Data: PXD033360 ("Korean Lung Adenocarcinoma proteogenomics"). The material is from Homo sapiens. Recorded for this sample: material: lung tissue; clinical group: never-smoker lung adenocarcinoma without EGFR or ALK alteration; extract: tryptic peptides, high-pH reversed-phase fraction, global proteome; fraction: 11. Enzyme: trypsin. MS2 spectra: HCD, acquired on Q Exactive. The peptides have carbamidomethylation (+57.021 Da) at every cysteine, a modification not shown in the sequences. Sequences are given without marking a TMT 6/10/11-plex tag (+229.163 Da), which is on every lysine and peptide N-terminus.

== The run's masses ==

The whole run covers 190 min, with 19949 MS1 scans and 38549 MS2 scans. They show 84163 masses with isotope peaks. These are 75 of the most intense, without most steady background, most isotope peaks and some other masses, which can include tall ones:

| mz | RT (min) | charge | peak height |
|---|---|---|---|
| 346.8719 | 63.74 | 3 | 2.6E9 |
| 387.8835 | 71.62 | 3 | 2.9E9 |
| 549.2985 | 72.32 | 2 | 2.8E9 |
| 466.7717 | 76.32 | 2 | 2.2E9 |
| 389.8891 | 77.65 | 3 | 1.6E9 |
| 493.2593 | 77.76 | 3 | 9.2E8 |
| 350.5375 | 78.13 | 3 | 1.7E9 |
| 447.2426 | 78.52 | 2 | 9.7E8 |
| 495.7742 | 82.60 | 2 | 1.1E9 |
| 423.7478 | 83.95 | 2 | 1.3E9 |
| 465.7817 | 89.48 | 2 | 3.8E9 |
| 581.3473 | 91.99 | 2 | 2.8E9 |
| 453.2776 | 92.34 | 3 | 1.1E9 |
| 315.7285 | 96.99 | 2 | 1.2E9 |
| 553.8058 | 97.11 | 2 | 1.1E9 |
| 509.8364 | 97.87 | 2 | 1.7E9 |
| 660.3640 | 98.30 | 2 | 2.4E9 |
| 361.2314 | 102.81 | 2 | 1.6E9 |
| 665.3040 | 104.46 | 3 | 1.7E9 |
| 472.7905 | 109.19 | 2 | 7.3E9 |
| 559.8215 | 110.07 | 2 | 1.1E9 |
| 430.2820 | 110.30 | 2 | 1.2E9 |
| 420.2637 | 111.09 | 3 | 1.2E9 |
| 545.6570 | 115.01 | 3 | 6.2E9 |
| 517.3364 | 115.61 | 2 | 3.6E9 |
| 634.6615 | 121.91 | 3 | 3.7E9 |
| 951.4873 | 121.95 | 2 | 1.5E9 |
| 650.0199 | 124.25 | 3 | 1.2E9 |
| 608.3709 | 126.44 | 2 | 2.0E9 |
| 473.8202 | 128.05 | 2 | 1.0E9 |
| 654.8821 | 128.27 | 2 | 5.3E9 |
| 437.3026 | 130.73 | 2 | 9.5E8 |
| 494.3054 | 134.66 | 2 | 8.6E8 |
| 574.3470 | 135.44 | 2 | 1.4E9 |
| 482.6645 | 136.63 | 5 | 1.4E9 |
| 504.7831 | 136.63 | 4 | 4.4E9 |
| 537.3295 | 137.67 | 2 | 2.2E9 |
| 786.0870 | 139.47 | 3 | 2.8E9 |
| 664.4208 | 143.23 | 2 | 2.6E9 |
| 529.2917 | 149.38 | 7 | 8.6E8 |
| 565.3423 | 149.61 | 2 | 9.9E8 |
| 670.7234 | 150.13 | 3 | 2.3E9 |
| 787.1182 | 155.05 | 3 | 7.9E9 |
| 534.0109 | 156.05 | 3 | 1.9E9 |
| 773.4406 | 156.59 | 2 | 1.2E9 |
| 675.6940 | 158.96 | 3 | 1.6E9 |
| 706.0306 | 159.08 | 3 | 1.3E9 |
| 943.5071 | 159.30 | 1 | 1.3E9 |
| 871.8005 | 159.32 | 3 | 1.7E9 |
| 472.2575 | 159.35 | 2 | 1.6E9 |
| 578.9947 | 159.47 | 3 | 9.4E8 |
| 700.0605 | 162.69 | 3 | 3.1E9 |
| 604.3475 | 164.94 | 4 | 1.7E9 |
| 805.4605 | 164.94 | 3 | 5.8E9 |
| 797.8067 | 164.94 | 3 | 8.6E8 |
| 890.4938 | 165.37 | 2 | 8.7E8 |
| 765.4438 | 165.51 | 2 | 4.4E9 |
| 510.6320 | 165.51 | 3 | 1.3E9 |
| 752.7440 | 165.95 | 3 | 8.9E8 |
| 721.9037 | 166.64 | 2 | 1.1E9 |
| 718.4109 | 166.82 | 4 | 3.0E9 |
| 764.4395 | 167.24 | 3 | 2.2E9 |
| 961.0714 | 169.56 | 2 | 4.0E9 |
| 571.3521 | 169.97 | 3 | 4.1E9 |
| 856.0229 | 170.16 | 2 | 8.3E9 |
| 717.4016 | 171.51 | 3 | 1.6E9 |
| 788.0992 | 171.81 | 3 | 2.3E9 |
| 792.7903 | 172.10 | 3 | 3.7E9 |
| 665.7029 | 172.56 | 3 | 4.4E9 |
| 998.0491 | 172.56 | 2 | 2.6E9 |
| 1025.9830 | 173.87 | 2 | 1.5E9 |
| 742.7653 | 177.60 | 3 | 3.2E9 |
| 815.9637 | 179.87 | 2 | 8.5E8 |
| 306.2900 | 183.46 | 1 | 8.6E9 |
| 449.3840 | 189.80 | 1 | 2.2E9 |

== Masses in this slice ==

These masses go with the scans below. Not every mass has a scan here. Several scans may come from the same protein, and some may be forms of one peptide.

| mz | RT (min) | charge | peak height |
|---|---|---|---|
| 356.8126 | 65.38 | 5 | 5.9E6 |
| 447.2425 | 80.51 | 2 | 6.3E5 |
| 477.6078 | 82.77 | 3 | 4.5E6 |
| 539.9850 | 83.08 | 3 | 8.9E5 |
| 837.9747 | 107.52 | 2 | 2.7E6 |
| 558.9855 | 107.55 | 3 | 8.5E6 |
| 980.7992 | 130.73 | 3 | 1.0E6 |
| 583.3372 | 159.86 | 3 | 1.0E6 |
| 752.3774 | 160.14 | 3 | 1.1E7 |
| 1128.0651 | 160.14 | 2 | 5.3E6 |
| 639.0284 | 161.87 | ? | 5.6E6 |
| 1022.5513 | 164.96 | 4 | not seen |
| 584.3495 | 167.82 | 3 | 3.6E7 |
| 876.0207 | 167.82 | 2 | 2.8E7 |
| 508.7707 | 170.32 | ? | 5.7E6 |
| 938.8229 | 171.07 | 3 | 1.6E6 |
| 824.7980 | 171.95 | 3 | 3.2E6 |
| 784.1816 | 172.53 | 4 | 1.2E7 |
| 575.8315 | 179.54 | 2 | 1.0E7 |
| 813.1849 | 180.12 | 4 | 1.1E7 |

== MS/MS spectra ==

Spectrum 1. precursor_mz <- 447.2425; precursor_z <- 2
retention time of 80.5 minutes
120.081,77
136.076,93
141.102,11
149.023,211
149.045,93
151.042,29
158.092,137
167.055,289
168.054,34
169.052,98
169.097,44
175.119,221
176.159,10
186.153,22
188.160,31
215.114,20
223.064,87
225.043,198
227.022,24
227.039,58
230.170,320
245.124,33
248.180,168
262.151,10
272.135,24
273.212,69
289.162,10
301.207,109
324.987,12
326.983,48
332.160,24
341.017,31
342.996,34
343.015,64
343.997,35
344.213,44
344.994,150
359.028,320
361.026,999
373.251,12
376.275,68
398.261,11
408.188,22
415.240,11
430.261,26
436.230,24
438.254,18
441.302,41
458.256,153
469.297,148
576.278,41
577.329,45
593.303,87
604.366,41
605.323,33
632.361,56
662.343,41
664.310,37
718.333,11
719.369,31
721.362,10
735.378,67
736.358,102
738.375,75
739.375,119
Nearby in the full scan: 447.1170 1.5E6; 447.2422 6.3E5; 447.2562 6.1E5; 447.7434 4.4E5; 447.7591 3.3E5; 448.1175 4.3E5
Plausible peptides:
  GGNFGGR | 0.90
Peak labels: [(175.119, "y(1)"), (289.162, "y(3)"), (436.230, "y(4)"), (344.213, "b(2)"), (458.256, "b(3)"), (605.323, "b(4)"), (662.343, "b(5)"), (719.369, "b(6)"), (158.092, "y(1)-17"), (215.114, "y(2)-17"), (272.135, "y(3)-17"), (430.261, "a(3)"), (577.329, "a(4)"), (120.081, "immonium F"), (230.170, "cleaved tag")]

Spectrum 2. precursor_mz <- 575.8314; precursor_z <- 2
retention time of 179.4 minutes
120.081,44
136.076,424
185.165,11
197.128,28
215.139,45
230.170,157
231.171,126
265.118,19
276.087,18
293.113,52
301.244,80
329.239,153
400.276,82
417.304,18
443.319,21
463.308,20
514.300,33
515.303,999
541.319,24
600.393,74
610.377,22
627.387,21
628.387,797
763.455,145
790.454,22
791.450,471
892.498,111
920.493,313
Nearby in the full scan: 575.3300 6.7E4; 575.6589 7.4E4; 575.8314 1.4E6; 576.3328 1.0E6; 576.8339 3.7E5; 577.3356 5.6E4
Plausible peptides:
  VADLYELV | 0.99
Peak labels: [(231.171, "y(2)"), (329.239, "b(1)"), (400.276, "b(2)"), (515.303, "b(3)"), (628.387, "b(4)"), (791.450, "b(5)"), (920.493, "b(6)"), (610.377, "b(4)-18"), (301.244, "a(1)"), (600.393, "a(4)"), (763.455, "a(5)"), (892.498, "a(6)"), (265.118, "internal-YE-28"), (293.113, "internal-YE"), (136.076, "immonium Y"), (230.170, "cleaved tag")]

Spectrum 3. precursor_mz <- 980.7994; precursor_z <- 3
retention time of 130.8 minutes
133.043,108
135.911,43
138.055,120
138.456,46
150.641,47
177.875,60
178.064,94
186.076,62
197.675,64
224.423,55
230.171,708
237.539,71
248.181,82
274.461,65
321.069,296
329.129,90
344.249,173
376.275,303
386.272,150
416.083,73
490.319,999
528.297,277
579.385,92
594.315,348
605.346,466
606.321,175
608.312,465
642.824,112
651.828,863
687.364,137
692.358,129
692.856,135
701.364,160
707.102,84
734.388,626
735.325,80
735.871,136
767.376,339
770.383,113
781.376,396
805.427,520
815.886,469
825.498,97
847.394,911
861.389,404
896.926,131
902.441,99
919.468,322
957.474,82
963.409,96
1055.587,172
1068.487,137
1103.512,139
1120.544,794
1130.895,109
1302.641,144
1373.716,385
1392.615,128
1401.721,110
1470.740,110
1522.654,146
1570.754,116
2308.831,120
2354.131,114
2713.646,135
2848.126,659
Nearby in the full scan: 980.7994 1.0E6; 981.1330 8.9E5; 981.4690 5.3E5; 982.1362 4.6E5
Plausible peptides:
  RPIGSWECSVCCVSNNAEDNK | 0.99
Peak labels: [(376.275, "y(1)"), (490.319, "y(2)"), (605.346, "y(3)"), (734.388, "y(4)"), (805.427, "y(5)"), (919.468, "y(6)"), (1120.544, "y(8)"), (386.272, "b(1)"), (1055.587, "b(7)"), (528.297, "b(7)(2+)"), (608.312, "b(8)(2+)"), (1302.641, "b(9)"), (651.828, "b(9)(2+)"), (1401.721, "b(10)"), (701.364, "b(10)(2+)"), (781.376, "b(11)(2+)"), (861.389, "b(12)(2+)"), (1068.487, "b(16)(2+)"), (902.441, "y(6)-17"), (1103.512, "y(8)-17"), (1522.654, "y(11)-17"), (579.385, "b(3)-17"), (642.824, "b(9)-18(2+)"), (692.358, "b(10)-18(2+)"), (1373.716, "a(10)"), (321.069, "internal-CC"), (133.043, "immonium C(cam)"), (230.171, "cleaved tag"), (692.856, "b(10)-18(2+)+i")]

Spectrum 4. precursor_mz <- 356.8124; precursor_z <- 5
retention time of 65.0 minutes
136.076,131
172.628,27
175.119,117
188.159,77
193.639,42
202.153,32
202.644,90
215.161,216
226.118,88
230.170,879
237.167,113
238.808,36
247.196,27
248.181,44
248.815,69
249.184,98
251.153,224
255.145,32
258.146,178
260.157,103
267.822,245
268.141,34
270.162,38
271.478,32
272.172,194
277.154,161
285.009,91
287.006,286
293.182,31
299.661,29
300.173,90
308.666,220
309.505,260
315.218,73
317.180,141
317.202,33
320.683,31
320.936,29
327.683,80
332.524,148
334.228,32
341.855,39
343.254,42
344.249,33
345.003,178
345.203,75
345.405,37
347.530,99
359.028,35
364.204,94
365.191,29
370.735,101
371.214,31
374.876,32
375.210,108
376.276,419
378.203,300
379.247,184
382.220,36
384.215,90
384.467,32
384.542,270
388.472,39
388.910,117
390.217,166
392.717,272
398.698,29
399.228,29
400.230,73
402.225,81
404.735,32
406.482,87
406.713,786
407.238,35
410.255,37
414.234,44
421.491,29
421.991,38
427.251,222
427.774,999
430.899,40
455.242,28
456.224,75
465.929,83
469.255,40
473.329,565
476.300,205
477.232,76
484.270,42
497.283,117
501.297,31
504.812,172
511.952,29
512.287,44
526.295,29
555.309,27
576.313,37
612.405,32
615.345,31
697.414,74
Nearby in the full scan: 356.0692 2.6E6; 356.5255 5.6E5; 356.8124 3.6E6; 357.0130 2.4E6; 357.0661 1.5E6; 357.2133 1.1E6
Plausible peptides:
  RDDRGPPQRPK | 0.99
Peak labels: [(376.276, "y(1)"), (473.329, "y(2)"), (237.167, "y(2)(2+)"), (315.218, "y(3)(2+)"), (379.247, "y(4)(2+)"), (427.774, "y(5)(2+)"), (476.300, "y(6)(2+)"), (504.812, "y(7)(2+)"), (388.910, "y(8)(3+)"), (427.251, "y(9)(3+)"), (193.639, "b(1)(2+)"), (501.297, "b(2)"), (251.153, "b(2)(2+)"), (308.666, "b(3)(2+)"), (258.146, "b(4)(3+)"), (277.154, "b(5)(3+)"), (309.505, "b(6)(3+)"), (341.855, "b(7)(3+)"), (576.313, "b(8)(2+)"), (384.542, "b(8)(3+)"), (612.405, "y(3)-17"), (370.735, "y(4)-17(2+)"), (484.270, "b(2)-17"), (299.661, "b(3)-18(2+)"), (378.203, "b(4)-17(2+)"), (406.713, "b(5)-17(2+)"), (455.242, "b(6)-17(2+)"), (226.118, "internal-PQ"), (382.220, "internal-PQR"), (230.170, "cleaved tag")]

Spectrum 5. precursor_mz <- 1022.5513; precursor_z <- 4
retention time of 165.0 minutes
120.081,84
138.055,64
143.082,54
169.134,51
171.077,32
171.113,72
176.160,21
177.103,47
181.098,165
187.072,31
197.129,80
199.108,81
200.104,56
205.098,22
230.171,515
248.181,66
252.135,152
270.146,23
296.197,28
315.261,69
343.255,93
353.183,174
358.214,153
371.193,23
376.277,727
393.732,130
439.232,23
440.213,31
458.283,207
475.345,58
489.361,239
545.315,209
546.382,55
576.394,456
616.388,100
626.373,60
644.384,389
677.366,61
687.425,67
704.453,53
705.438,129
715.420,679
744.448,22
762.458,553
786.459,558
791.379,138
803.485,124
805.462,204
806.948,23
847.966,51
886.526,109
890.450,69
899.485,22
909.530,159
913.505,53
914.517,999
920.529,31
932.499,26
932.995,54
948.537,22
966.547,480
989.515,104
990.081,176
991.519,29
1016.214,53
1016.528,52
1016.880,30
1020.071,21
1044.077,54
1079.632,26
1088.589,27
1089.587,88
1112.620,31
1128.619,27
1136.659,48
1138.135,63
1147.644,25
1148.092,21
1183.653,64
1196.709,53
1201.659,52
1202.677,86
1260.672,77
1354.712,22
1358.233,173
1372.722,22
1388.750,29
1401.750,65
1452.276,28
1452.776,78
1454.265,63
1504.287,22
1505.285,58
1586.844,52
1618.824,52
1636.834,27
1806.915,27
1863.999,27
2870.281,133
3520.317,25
Plausible peptides:
  IDSVAAQPTATSPVVYTRPAISSFSSSGIGFGESLK as its M+1 isotope | 0.99
Peak labels: [(376.277, "y(1)"), (489.361, "y(2)"), (576.394, "y(3)"), (705.438, "y(4)"), (762.458, "y(5)"), (909.530, "y(6)"), (966.547, "y(7)"), (1079.632, "y(8)"), (1136.659, "y(9)"), (1358.233, "y(24)(2+)"), (1401.750, "y(25)(2+)"), (1452.276, "y(26)(2+)"), (1586.844, "y(29)(2+)"), (343.255, "b(1)"), (458.283, "b(2)"), (545.315, "b(3)"), (644.384, "b(4)"), (715.420, "b(5)"), (786.459, "b(6)"), (914.517, "b(7)"), (1112.620, "b(9)"), (1183.653, "b(10)"), (1044.077, "b(18)(2+)"), (1388.750, "b(25)(2+)"), (1504.287, "b(28)(2+)"), (687.425, "y(4)-18"), (744.448, "y(5)-18"), (948.537, "y(7)-18"), (991.519, "y(18)-18(2+)"), (626.373, "b(4)-18"), (1354.712, "b(12)-17"), (315.261, "a(1)"), (616.388, "a(4)"), (886.526, "a(7)"), (143.082, "internal-AA"), (169.134, "internal-PV-28"), (171.113, "internal-VA"), (177.103, "internal-GF-28"), (181.098, "internal-PT-18"), (187.072, "internal-GE"), (197.129, "internal-PV"), (199.108, "internal-PT"), (200.104, "internal-AQ"), (205.098, "internal-GF"), (252.135, "internal-PTA-18"), (270.146, "internal-PTA"), (296.197, "internal-PVV"), (371.193, "internal-PTAT"), (120.081, "immonium F"), (230.171, "cleaved tag"), (1452.776, "y(26)(2+)+i")]

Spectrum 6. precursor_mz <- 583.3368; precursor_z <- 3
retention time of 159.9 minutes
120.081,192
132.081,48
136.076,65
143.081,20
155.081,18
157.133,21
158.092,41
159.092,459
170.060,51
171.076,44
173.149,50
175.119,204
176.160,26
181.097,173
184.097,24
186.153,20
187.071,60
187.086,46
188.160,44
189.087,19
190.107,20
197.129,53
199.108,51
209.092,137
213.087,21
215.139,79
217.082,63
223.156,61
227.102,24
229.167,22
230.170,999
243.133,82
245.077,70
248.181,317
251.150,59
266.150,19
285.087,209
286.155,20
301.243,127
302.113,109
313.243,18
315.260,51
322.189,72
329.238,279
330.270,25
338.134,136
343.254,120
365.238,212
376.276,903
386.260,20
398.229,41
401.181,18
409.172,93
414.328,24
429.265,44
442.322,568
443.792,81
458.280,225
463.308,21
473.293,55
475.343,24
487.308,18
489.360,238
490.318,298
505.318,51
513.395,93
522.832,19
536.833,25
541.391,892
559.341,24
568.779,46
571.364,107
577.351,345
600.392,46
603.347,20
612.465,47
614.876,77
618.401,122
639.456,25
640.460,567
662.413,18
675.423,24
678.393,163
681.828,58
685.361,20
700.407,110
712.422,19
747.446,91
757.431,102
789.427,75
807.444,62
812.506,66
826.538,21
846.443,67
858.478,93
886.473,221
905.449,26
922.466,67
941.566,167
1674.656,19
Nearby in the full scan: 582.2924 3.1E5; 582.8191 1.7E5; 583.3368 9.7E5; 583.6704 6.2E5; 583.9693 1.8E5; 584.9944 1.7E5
Plausible peptides:
  VLVVWDETSNK | 0.99
Peak labels: [(376.276, "y(1)"), (490.318, "y(2)"), (577.351, "y(3)"), (678.393, "y(4)"), (807.444, "y(5)"), (922.466, "y(6)"), (329.238, "b(1)"), (442.322, "b(2)"), (541.391, "b(3)"), (640.460, "b(4)"), (826.538, "b(5)"), (941.566, "b(6)"), (473.293, "y(2)-17"), (559.341, "y(3)-18"), (789.427, "y(5)-18"), (905.449, "y(6)-17"), (301.243, "a(1)"), (414.328, "a(2)"), (513.395, "a(3)"), (612.465, "a(4)"), (171.076, "internal-TS-18"), (189.087, "internal-TS"), (217.082, "internal-DE-28"), (245.077, "internal-DE"), (286.155, "internal-VW"), (302.113, "internal-WD"), (401.181, "internal-VWD"), (159.092, "immonium W"), (230.170, "cleaved tag")]

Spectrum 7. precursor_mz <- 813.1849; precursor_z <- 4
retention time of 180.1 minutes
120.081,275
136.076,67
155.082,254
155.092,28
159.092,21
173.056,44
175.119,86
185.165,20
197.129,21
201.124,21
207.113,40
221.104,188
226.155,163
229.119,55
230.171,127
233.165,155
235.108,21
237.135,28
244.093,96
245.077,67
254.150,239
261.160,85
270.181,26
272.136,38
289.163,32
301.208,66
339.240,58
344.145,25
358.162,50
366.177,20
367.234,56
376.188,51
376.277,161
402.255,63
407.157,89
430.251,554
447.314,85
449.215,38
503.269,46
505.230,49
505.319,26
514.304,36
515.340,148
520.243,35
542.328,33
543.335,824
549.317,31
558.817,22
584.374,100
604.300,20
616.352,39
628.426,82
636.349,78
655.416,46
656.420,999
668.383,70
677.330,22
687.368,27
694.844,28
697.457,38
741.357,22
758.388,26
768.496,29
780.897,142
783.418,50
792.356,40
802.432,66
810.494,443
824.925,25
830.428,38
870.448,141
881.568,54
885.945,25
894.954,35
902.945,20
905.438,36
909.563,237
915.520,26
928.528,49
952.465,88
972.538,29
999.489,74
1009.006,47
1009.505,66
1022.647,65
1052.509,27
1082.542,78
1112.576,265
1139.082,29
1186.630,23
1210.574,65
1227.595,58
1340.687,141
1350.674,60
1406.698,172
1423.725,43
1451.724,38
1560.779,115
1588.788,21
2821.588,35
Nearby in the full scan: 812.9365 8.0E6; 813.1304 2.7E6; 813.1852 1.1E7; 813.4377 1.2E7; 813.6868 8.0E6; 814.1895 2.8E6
Plausible peptides:
  AEIIPGVLFIDEVHM[Oxidation]LDIESFSFLNR | 0.99
Peak labels: [(175.119, "y(1)"), (289.163, "y(2)"), (549.317, "y(4)"), (636.349, "y(5)"), (783.418, "y(6)"), (870.448, "y(7)"), (999.489, "y(8)"), (1112.576, "y(9)"), (1227.595, "y(10)"), (1340.687, "y(11)"), (301.208, "b(1)"), (430.251, "b(2)"), (543.335, "b(3)"), (656.420, "b(4)"), (810.494, "b(6)"), (909.563, "b(7)"), (1022.647, "b(8)"), (272.136, "y(2)-17"), (1210.574, "y(10)-17"), (1423.725, "y(12)-64"), (1560.779, "y(13)-64"), (402.255, "a(2)"), (515.340, "a(3)"), (628.426, "a(4)"), (881.568, "a(7)"), (155.082, "internal-PG"), (201.124, "internal-ID-28"), (207.113, "internal-SF-28"), (229.119, "internal-ID"), (233.165, "internal-LF-28"), (235.108, "internal-SF"), (237.135, "internal-VH"), (245.077, "internal-DE"), (254.150, "internal-PGV"), (261.160, "internal-LF"), (270.181, "internal-GVL"), (344.145, "internal-DEV"), (358.162, "internal-IDE"), (366.177, "internal-EVH"), (367.234, "internal-IPGV"), (376.188, "internal-FID"), (505.230, "internal-FIDE"), (514.304, "internal-PGVLF"), (120.081, "immonium F"), (230.171, "cleaved tag")]

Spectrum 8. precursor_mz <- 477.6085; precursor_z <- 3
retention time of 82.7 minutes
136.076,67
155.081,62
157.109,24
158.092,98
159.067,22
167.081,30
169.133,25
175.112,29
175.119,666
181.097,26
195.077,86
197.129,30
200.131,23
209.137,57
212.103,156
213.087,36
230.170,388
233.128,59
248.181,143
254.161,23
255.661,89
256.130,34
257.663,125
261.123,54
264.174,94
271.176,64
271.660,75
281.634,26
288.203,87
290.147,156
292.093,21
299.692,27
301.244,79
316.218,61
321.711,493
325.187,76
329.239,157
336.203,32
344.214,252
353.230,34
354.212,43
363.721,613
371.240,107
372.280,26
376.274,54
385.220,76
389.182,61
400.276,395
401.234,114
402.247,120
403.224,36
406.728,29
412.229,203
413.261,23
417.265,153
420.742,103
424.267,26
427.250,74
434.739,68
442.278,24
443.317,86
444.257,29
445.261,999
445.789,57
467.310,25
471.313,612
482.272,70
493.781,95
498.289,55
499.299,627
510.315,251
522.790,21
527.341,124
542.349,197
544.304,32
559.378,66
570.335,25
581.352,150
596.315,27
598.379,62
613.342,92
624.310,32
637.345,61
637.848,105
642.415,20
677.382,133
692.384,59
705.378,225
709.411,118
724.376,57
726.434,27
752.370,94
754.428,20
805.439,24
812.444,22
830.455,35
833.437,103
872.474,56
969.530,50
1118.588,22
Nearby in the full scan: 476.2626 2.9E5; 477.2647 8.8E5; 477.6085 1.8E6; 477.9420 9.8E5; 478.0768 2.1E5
Plausible peptides:
  NTPYQAPVRR | 0.99
Peak labels: [(175.119, "y(1)"), (527.341, "y(4)"), (264.174, "y(4)(2+)"), (598.379, "y(5)"), (299.692, "y(5)(2+)"), (726.434, "y(6)"), (363.721, "y(6)(2+)"), (493.781, "y(8)(2+)"), (544.304, "y(9)(2+)"), (344.214, "b(1)"), (445.261, "b(2)"), (705.378, "b(4)"), (833.437, "b(5)"), (157.109, "y(1)-18"), (158.092, "y(1)-17"), (413.261, "y(3)-17"), (510.315, "y(4)-17"), (255.661, "y(4)-17(2+)"), (581.352, "y(5)-17"), (709.411, "y(6)-17"), (872.474, "y(7)-17"), (969.530, "y(8)-17"), (427.250, "b(2)-18"), (316.218, "a(1)"), (417.265, "a(2)"), (677.382, "a(4)"), (805.439, "a(5)"), (353.230, "internal-PVR"), (389.182, "internal-PYQ"), (424.267, "internal-APVR"), (136.076, "immonium Y"), (230.170, "cleaved tag")]

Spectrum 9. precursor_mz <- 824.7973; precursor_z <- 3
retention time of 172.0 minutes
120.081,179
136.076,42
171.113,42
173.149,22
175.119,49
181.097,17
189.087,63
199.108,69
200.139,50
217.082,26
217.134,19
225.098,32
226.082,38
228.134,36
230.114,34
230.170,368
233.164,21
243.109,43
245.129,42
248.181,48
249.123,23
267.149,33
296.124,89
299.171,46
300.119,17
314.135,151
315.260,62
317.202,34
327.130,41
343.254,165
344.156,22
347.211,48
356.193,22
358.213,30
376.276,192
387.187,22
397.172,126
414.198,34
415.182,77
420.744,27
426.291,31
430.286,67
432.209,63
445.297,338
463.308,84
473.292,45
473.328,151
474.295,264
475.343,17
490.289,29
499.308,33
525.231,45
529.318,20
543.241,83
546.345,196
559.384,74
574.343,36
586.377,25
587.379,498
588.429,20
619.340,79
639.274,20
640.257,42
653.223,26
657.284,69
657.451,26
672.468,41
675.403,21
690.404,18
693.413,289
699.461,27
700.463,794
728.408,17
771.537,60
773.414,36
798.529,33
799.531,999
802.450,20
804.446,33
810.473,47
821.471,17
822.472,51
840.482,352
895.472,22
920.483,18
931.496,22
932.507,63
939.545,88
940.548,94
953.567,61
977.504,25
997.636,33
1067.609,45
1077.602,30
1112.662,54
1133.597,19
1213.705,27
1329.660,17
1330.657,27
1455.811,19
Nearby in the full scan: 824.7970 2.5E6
Plausible peptides:
  LMIIVPTDTQNIFFM[Oxidation]SK | 0.90
Peak labels: [(376.276, "y(1)"), (463.308, "y(2)"), (343.254, "b(1)"), (474.295, "b(2)"), (587.379, "b(3)"), (700.463, "b(4)"), (799.531, "b(5)"), (997.636, "b(7)"), (1112.662, "b(8)"), (1213.705, "b(9)"), (1455.811, "b(11)"), (445.297, "y(2)-18"), (546.345, "y(3)-64"), (693.413, "y(4)-64"), (840.482, "y(5)-64"), (953.567, "y(6)-64"), (1067.609, "y(7)-64"), (315.260, "a(1)"), (559.384, "a(3)"), (672.468, "a(4)"), (771.537, "a(5)"), (171.113, "internal-PT-28"), (181.097, "internal-PT-18"), (189.087, "internal-TD-28"), (199.108, "internal-PT"), (200.139, "internal-NI-28"), (217.082, "internal-TD"), (228.134, "internal-NI"), (230.114, "internal-TQ"), (243.109, "internal-QN"), (296.124, "internal-PTD-18"), (314.135, "internal-PTD"), (344.156, "internal-TQN"), (356.193, "internal-QNI"), (358.213, "internal-MII"), (415.182, "internal-PTDT"), (543.241, "internal-PTDTQ"), (657.284, "internal-PTDTQN"), (120.081, "immonium F"), (230.170, "cleaved tag")]

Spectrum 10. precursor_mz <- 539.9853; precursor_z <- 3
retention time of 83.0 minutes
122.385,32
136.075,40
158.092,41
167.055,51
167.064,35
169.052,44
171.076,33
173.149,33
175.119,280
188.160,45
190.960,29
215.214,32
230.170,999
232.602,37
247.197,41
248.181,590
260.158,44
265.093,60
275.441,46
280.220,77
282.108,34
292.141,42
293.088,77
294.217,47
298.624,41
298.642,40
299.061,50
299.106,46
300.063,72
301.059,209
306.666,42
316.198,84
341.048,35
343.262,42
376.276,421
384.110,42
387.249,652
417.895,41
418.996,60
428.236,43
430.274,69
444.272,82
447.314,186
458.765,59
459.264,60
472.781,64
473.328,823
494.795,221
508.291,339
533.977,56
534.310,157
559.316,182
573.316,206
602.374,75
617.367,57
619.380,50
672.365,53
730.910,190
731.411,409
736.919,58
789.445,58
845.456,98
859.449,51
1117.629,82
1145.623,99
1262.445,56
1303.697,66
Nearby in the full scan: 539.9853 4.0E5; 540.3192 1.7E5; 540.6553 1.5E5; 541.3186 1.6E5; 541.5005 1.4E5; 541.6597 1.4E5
Plausible peptides:
  KADNEEPK | 0.99
Peak labels: [(376.276, "y(1)"), (473.328, "y(2)"), (602.374, "y(3)"), (731.411, "y(4)"), (845.456, "y(5)"), (294.217, "b(1)(2+)"), (387.249, "b(3)(2+)"), (444.272, "b(4)(2+)"), (1145.623, "b(6)"), (573.316, "b(6)(2+)"), (1117.629, "a(6)"), (533.977, "p-18(3+)"), (534.310, "p-17(3+)"), (230.170, "cleaved tag")]

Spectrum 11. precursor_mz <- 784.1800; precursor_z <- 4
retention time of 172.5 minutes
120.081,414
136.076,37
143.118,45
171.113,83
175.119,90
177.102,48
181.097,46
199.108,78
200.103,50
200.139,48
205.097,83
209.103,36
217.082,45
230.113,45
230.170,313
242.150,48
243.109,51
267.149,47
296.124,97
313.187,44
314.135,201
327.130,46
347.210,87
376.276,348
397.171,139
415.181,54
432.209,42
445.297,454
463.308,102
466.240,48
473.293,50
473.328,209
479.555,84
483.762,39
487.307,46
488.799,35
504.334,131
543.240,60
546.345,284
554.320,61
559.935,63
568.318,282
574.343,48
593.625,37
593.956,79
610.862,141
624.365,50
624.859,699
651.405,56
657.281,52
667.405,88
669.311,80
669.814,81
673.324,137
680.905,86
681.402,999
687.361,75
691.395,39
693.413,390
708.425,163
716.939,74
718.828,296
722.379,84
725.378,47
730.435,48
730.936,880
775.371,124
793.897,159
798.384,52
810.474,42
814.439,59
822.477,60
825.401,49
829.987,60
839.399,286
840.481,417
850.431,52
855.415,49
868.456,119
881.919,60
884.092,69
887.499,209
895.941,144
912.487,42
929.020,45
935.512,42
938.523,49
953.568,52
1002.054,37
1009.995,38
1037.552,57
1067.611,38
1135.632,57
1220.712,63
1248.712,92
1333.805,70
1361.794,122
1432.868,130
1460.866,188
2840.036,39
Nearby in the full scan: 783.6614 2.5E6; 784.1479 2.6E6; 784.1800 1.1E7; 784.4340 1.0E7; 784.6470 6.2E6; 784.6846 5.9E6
Relative to scan 9, the neutral mass is about 661.32 Da heavier. The peaks in common include that scan's y(1) and y(2). Moved by the same mass: scan 9's b(2) to 1135.632 (b(7) here), b(3) to 1248.712 (b(8) here), b(4) to 1361.794 (b(9) here), b(5) to 1460.866 (b(10) here).
Plausible peptides:
  FNRPFLMIIVPTDTQNIFFM[Oxidation]SK | 0.90
Peak labels: [(376.276, "y(1)"), (463.308, "y(2)"), (1135.632, "b(7)"), (568.318, "b(7)(2+)"), (1248.712, "b(8)"), (624.859, "b(8)(2+)"), (1361.794, "b(9)"), (681.402, "b(9)(2+)"), (1460.866, "b(10)"), (730.936, "b(10)(2+)"), (829.987, "b(12)(2+)"), (887.499, "b(13)(2+)"), (1002.054, "b(15)(2+)"), (445.297, "y(2)-18"), (546.345, "y(3)-64"), (693.413, "y(4)-64"), (840.481, "y(5)-64"), (953.568, "y(6)-64"), (1067.611, "y(7)-64"), (929.020, "b(14)-18(2+)"), (1220.712, "a(8)"), (1333.805, "a(9)"), (1432.868, "a(10)"), (296.124, "internal-PTD-18"), (314.135, "internal-PTD"), (415.181, "internal-PTDT"), (543.240, "internal-PTDTQ"), (657.281, "internal-PTDTQN"), (120.081, "immonium F"), (230.170, "cleaved tag")]

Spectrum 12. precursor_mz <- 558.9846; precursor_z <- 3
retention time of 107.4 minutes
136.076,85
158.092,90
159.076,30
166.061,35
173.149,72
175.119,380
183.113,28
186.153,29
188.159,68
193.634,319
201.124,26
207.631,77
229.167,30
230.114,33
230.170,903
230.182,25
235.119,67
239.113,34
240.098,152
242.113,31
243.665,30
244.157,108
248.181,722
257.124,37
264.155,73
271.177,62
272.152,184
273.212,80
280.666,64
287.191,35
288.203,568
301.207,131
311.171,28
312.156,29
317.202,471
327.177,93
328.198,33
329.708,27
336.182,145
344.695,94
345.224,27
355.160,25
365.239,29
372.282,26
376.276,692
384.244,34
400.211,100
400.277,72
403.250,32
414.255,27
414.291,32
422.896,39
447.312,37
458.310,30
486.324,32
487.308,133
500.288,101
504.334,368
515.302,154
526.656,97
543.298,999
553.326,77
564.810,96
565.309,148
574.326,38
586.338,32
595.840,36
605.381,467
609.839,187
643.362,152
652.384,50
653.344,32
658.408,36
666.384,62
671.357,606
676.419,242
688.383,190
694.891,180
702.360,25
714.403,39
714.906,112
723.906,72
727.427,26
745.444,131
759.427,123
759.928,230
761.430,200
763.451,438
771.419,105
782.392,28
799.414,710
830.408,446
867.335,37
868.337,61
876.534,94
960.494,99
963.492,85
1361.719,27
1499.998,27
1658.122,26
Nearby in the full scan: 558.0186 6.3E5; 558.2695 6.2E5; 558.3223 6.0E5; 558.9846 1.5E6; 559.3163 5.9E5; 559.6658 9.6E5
Plausible peptides:
  SPEQQLSATQK | 0.99
Peak labels: [(376.276, "y(1)"), (504.334, "y(2)"), (605.381, "y(3)"), (676.419, "y(4)"), (763.451, "y(5)"), (876.534, "y(6)"), (317.202, "b(1)"), (414.255, "b(2)"), (543.298, "b(3)"), (671.357, "b(4)"), (799.414, "b(5)"), (486.324, "y(2)-18"), (487.308, "y(2)-17"), (244.157, "y(2)-17(2+)"), (658.408, "y(4)-18"), (329.708, "y(4)-18(2+)"), (745.444, "y(5)-18"), (653.344, "b(4)-18"), (782.392, "b(5)-17"), (515.302, "a(3)"), (643.362, "a(4)"), (771.419, "a(5)"), (159.076, "internal-SA"), (183.113, "internal-LS-18"), (201.124, "internal-LS"), (230.114, "internal-TQ"), (257.124, "internal-QQ"), (355.160, "internal-PEQ"), (230.170, "cleaved tag")]

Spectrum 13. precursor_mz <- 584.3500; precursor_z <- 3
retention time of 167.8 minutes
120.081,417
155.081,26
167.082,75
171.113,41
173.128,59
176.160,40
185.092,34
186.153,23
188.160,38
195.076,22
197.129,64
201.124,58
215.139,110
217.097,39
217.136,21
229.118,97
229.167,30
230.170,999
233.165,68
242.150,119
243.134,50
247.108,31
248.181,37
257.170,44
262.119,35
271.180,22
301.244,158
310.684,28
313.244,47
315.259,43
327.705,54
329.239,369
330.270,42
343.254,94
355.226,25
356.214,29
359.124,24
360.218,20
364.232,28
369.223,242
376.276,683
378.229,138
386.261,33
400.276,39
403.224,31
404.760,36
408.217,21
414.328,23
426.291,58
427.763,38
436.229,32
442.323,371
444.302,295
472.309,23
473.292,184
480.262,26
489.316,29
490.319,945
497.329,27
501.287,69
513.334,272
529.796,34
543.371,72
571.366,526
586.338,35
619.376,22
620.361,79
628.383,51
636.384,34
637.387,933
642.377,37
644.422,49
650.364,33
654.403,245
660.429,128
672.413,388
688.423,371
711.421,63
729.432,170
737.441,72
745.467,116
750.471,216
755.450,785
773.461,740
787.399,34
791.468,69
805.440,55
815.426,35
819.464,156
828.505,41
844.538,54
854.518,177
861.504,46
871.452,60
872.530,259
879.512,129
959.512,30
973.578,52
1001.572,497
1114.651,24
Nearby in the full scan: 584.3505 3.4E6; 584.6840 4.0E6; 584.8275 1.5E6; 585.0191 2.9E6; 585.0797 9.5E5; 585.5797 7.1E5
Plausible peptides:
  VLETTVEIFNK | 0.99
Peak labels: [(376.276, "y(1)"), (490.319, "y(2)"), (637.387, "y(3)"), (750.471, "y(4)"), (879.512, "y(5)"), (329.239, "b(1)"), (442.323, "b(2)"), (571.366, "b(3)"), (672.413, "b(4)"), (773.461, "b(5)"), (872.530, "b(6)"), (1001.572, "b(7)"), (1114.651, "b(8)"), (472.309, "y(2)-18"), (473.292, "y(2)-17"), (619.376, "y(3)-18"), (620.361, "y(3)-17"), (310.684, "y(3)-17(2+)"), (861.504, "y(5)-18"), (654.403, "b(4)-18"), (755.450, "b(5)-18"), (854.518, "b(6)-18"), (301.244, "a(1)"), (414.328, "a(2)"), (543.371, "a(3)"), (644.422, "a(4)"), (745.467, "a(5)"), (844.538, "a(6)"), (973.578, "a(7)"), (173.128, "internal-TV-28"), (201.124, "internal-TV"), (215.139, "internal-LE-28"), (229.118, "internal-VE"), (243.134, "internal-LE"), (262.119, "internal-FN"), (120.081, "immonium F"), (230.170, "cleaved tag")]

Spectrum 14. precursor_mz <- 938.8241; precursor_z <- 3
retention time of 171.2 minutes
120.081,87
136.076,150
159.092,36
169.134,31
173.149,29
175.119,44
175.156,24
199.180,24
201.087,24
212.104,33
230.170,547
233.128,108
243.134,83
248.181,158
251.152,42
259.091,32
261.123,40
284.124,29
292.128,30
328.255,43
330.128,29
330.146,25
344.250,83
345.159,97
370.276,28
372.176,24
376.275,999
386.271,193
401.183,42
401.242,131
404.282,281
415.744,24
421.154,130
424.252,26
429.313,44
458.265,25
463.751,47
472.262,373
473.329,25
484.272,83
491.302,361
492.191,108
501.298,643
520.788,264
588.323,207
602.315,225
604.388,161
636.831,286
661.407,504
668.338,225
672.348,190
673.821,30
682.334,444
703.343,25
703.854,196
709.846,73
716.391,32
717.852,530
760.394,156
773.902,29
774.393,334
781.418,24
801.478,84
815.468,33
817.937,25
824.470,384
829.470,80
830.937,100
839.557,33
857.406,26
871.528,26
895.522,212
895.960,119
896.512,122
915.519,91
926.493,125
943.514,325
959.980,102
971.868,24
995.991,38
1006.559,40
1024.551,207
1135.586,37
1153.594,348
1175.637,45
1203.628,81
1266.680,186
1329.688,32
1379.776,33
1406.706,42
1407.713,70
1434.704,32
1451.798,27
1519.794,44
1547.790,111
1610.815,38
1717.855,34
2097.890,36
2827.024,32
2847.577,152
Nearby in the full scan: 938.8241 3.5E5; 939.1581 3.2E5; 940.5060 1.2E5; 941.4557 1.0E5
Plausible peptides:
  RN[Deamidated]GTGINPYCALIEEAYGLDK as its M+1 isotope | 0.90
Peak labels: [(376.275, "y(1)"), (491.302, "y(2)"), (604.388, "y(3)"), (661.407, "y(4)"), (824.470, "y(5)"), (1024.551, "y(7)"), (1153.594, "y(8)"), (1266.680, "y(9)"), (1610.815, "y(12)"), (386.271, "b(1)"), (501.298, "b(2)"), (251.152, "b(2)(2+)"), (716.391, "b(5)"), (829.470, "b(6)"), (943.514, "b(7)"), (472.262, "b(7)(2+)"), (520.788, "b(8)(2+)"), (1203.628, "b(9)"), (602.315, "b(9)(2+)"), (682.334, "b(10)(2+)"), (1434.704, "b(11)"), (717.852, "b(11)(2+)"), (1547.790, "b(12)"), (774.393, "b(12)(2+)"), (830.937, "b(13)(2+)"), (959.980, "b(15)(2+)"), (1135.586, "y(8)-18"), (484.272, "b(2)-17"), (926.493, "b(7)-17"), (463.751, "b(7)-17(2+)"), (673.821, "b(10)-17(2+)"), (801.478, "a(6)"), (915.519, "a(7)"), (1175.637, "a(9)"), (1406.706, "a(11)"), (1519.794, "a(12)"), (201.087, "internal-EA"), (212.104, "internal-NP"), (233.128, "internal-PY-28"), (243.134, "internal-IE"), (259.091, "internal-EE"), (261.123, "internal-PY"), (292.128, "internal-AYG"), (330.128, "internal-EEA"), (345.159, "internal-CAL"), (372.176, "internal-IEE"), (421.154, "internal-PYC"), (492.191, "internal-PYCA"), (136.076, "immonium Y"), (230.170, "cleaved tag"), (1407.713, "a(11)+i")]

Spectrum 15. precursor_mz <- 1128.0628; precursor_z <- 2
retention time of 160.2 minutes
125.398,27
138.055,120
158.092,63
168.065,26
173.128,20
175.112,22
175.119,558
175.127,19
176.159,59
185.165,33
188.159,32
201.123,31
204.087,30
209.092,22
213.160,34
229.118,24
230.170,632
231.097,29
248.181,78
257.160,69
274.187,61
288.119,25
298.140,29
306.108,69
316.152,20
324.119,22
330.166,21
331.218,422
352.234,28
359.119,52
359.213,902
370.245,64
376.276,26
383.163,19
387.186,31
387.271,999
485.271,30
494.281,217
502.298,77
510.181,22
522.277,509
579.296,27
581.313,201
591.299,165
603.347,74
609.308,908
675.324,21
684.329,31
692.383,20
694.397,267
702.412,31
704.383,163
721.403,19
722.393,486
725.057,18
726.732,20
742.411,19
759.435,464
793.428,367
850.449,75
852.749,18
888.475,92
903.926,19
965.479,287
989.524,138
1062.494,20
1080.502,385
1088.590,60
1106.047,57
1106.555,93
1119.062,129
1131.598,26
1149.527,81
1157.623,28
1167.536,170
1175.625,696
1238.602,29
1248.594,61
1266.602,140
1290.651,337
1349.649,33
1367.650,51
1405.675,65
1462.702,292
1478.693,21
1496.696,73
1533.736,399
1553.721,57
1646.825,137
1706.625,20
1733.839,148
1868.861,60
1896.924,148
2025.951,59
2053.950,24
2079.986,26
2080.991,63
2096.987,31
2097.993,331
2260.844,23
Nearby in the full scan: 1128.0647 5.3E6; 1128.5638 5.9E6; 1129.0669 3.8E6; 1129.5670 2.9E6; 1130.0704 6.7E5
Plausible peptides:
  EYSIAGDDSVTEGVTDLVR | 0.99
Peak labels: [(175.119, "y(1)"), (274.187, "y(2)"), (387.271, "y(3)"), (502.298, "y(4)"), (603.347, "y(5)"), (702.412, "y(6)"), (759.435, "y(7)"), (888.475, "y(8)"), (989.524, "y(9)"), (1088.590, "y(10)"), (1175.625, "y(11)"), (1290.651, "y(12)"), (1405.675, "y(13)"), (1462.702, "y(14)"), (1533.736, "y(15)"), (1646.825, "y(16)"), (1733.839, "y(17)"), (1896.924, "y(18)"), (359.213, "b(1)"), (522.277, "b(2)"), (609.308, "b(3)"), (722.393, "b(4)"), (793.428, "b(5)"), (850.449, "b(6)"), (965.479, "b(7)"), (1080.502, "b(8)"), (1167.536, "b(9)"), (1266.602, "b(10)"), (1367.650, "b(11)"), (1496.696, "b(12)"), (1553.721, "b(13)"), (1868.861, "b(16)"), (158.092, "y(1)-17"), (257.160, "y(2)-17"), (370.245, "y(3)-17"), (485.271, "y(4)-17"), (742.411, "y(7)-17"), (1157.623, "y(11)-18"), (591.299, "b(3)-18"), (704.383, "b(4)-18"), (1062.494, "b(8)-18"), (1149.527, "b(9)-18"), (1248.594, "b(10)-18"), (1349.649, "b(11)-18"), (1478.693, "b(12)-18"), (331.218, "a(1)"), (494.281, "a(2)"), (581.313, "a(3)"), (694.397, "a(4)"), (1238.602, "a(10)"), (1119.062, "p-18(2+)"), (173.128, "internal-SI-28"), (185.165, "internal-LV-28"), (201.123, "internal-SI"), (213.160, "internal-LV"), (229.118, "internal-DL"), (231.097, "internal-TE"), (288.119, "internal-TEG"), (298.140, "internal-VTD-18"), (316.152, "internal-VTD"), (330.166, "internal-VTE"), (359.119, "internal-AGDD"), (387.186, "internal-VTEG"), (230.170, "cleaved tag")]

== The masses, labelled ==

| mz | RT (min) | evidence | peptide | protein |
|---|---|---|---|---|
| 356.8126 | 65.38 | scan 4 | RDDRGPPQRPK | EIF4B |
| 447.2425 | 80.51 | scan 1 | GGNFGGR | HNRNPA1 (or a close relative) |
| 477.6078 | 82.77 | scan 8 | NTPYQAPVRR | NUP153 |
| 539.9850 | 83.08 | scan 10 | KADNEEPK | NUP153 |
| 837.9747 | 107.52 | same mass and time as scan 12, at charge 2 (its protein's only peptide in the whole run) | SPEQQLSATQK | KPNA1 (rests on one peptide) |
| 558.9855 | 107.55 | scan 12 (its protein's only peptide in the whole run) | SPEQQLSATQK | KPNA1 (rests on one peptide) |
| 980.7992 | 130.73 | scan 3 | RPIGSWECSVCCVSNNAEDNK | NUP153 |
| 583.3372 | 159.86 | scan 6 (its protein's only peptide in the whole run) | VLVVWDETSNK | SH3BP2 (rests on one peptide) |
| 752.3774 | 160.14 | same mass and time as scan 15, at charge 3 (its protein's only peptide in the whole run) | EYSIAGDDSVTEGVTDLVR | SGSM3 (rests on one peptide) |
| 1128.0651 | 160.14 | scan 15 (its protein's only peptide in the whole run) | EYSIAGDDSVTEGVTDLVR | SGSM3 (rests on one peptide) |
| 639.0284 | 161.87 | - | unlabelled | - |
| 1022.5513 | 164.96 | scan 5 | IDSVAAQPTATSPVVYTRPAISSFSSSGIGFGESLK as its M+1 isotope | NUP153 |
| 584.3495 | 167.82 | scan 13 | VLETTVEIFNK | VPS35 |
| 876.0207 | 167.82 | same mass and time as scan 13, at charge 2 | VLETTVEIFNK | VPS35 |
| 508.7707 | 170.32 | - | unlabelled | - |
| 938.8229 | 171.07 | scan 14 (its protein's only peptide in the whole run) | RN[Deamidated]GTGINPYCALIEEAYGLDK as its M+1 isotope | KPNA1 (rests on one peptide) |
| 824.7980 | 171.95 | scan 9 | LMIIVPTDTQNIFFM[Oxidation]SK | SERPINA3 |
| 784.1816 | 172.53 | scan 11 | FNRPFLMIIVPTDTQNIFFM[Oxidation]SK | SERPINA3 |
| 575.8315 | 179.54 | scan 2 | VADLYELV | VPS35 |
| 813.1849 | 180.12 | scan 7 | AEIIPGVLFIDEVHM[Oxidation]LDIESFSFLNR | RUVBL2 |

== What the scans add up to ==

- Scans 2 and 13: 2 peptides of Vacuolar protein sorting-associated protein 35 (VPS35, Q96QK1). These scans cover residues 91-98 and 372-382 of its 796 residues.
- Scans 3, 5, 8 and 10: 4 peptides of Nuclear pore complex protein Nup153 (NUP153, P49790). These scans cover residues 280-289, 622-657, 792-812 and 1121-1128 of its 1475 residues.
- Scans 9 and 11: 2 peptides of Alpha-1-antichymotrypsin (SERPINA3, P01011). These scans cover residues 395-416 of its 423 residues.
- Scans 12 and 14: 2 peptides of Importin subunit alpha-5 (KPNA1, P52294). These scans cover residues 95-105 and 460-480 of its 538 residues.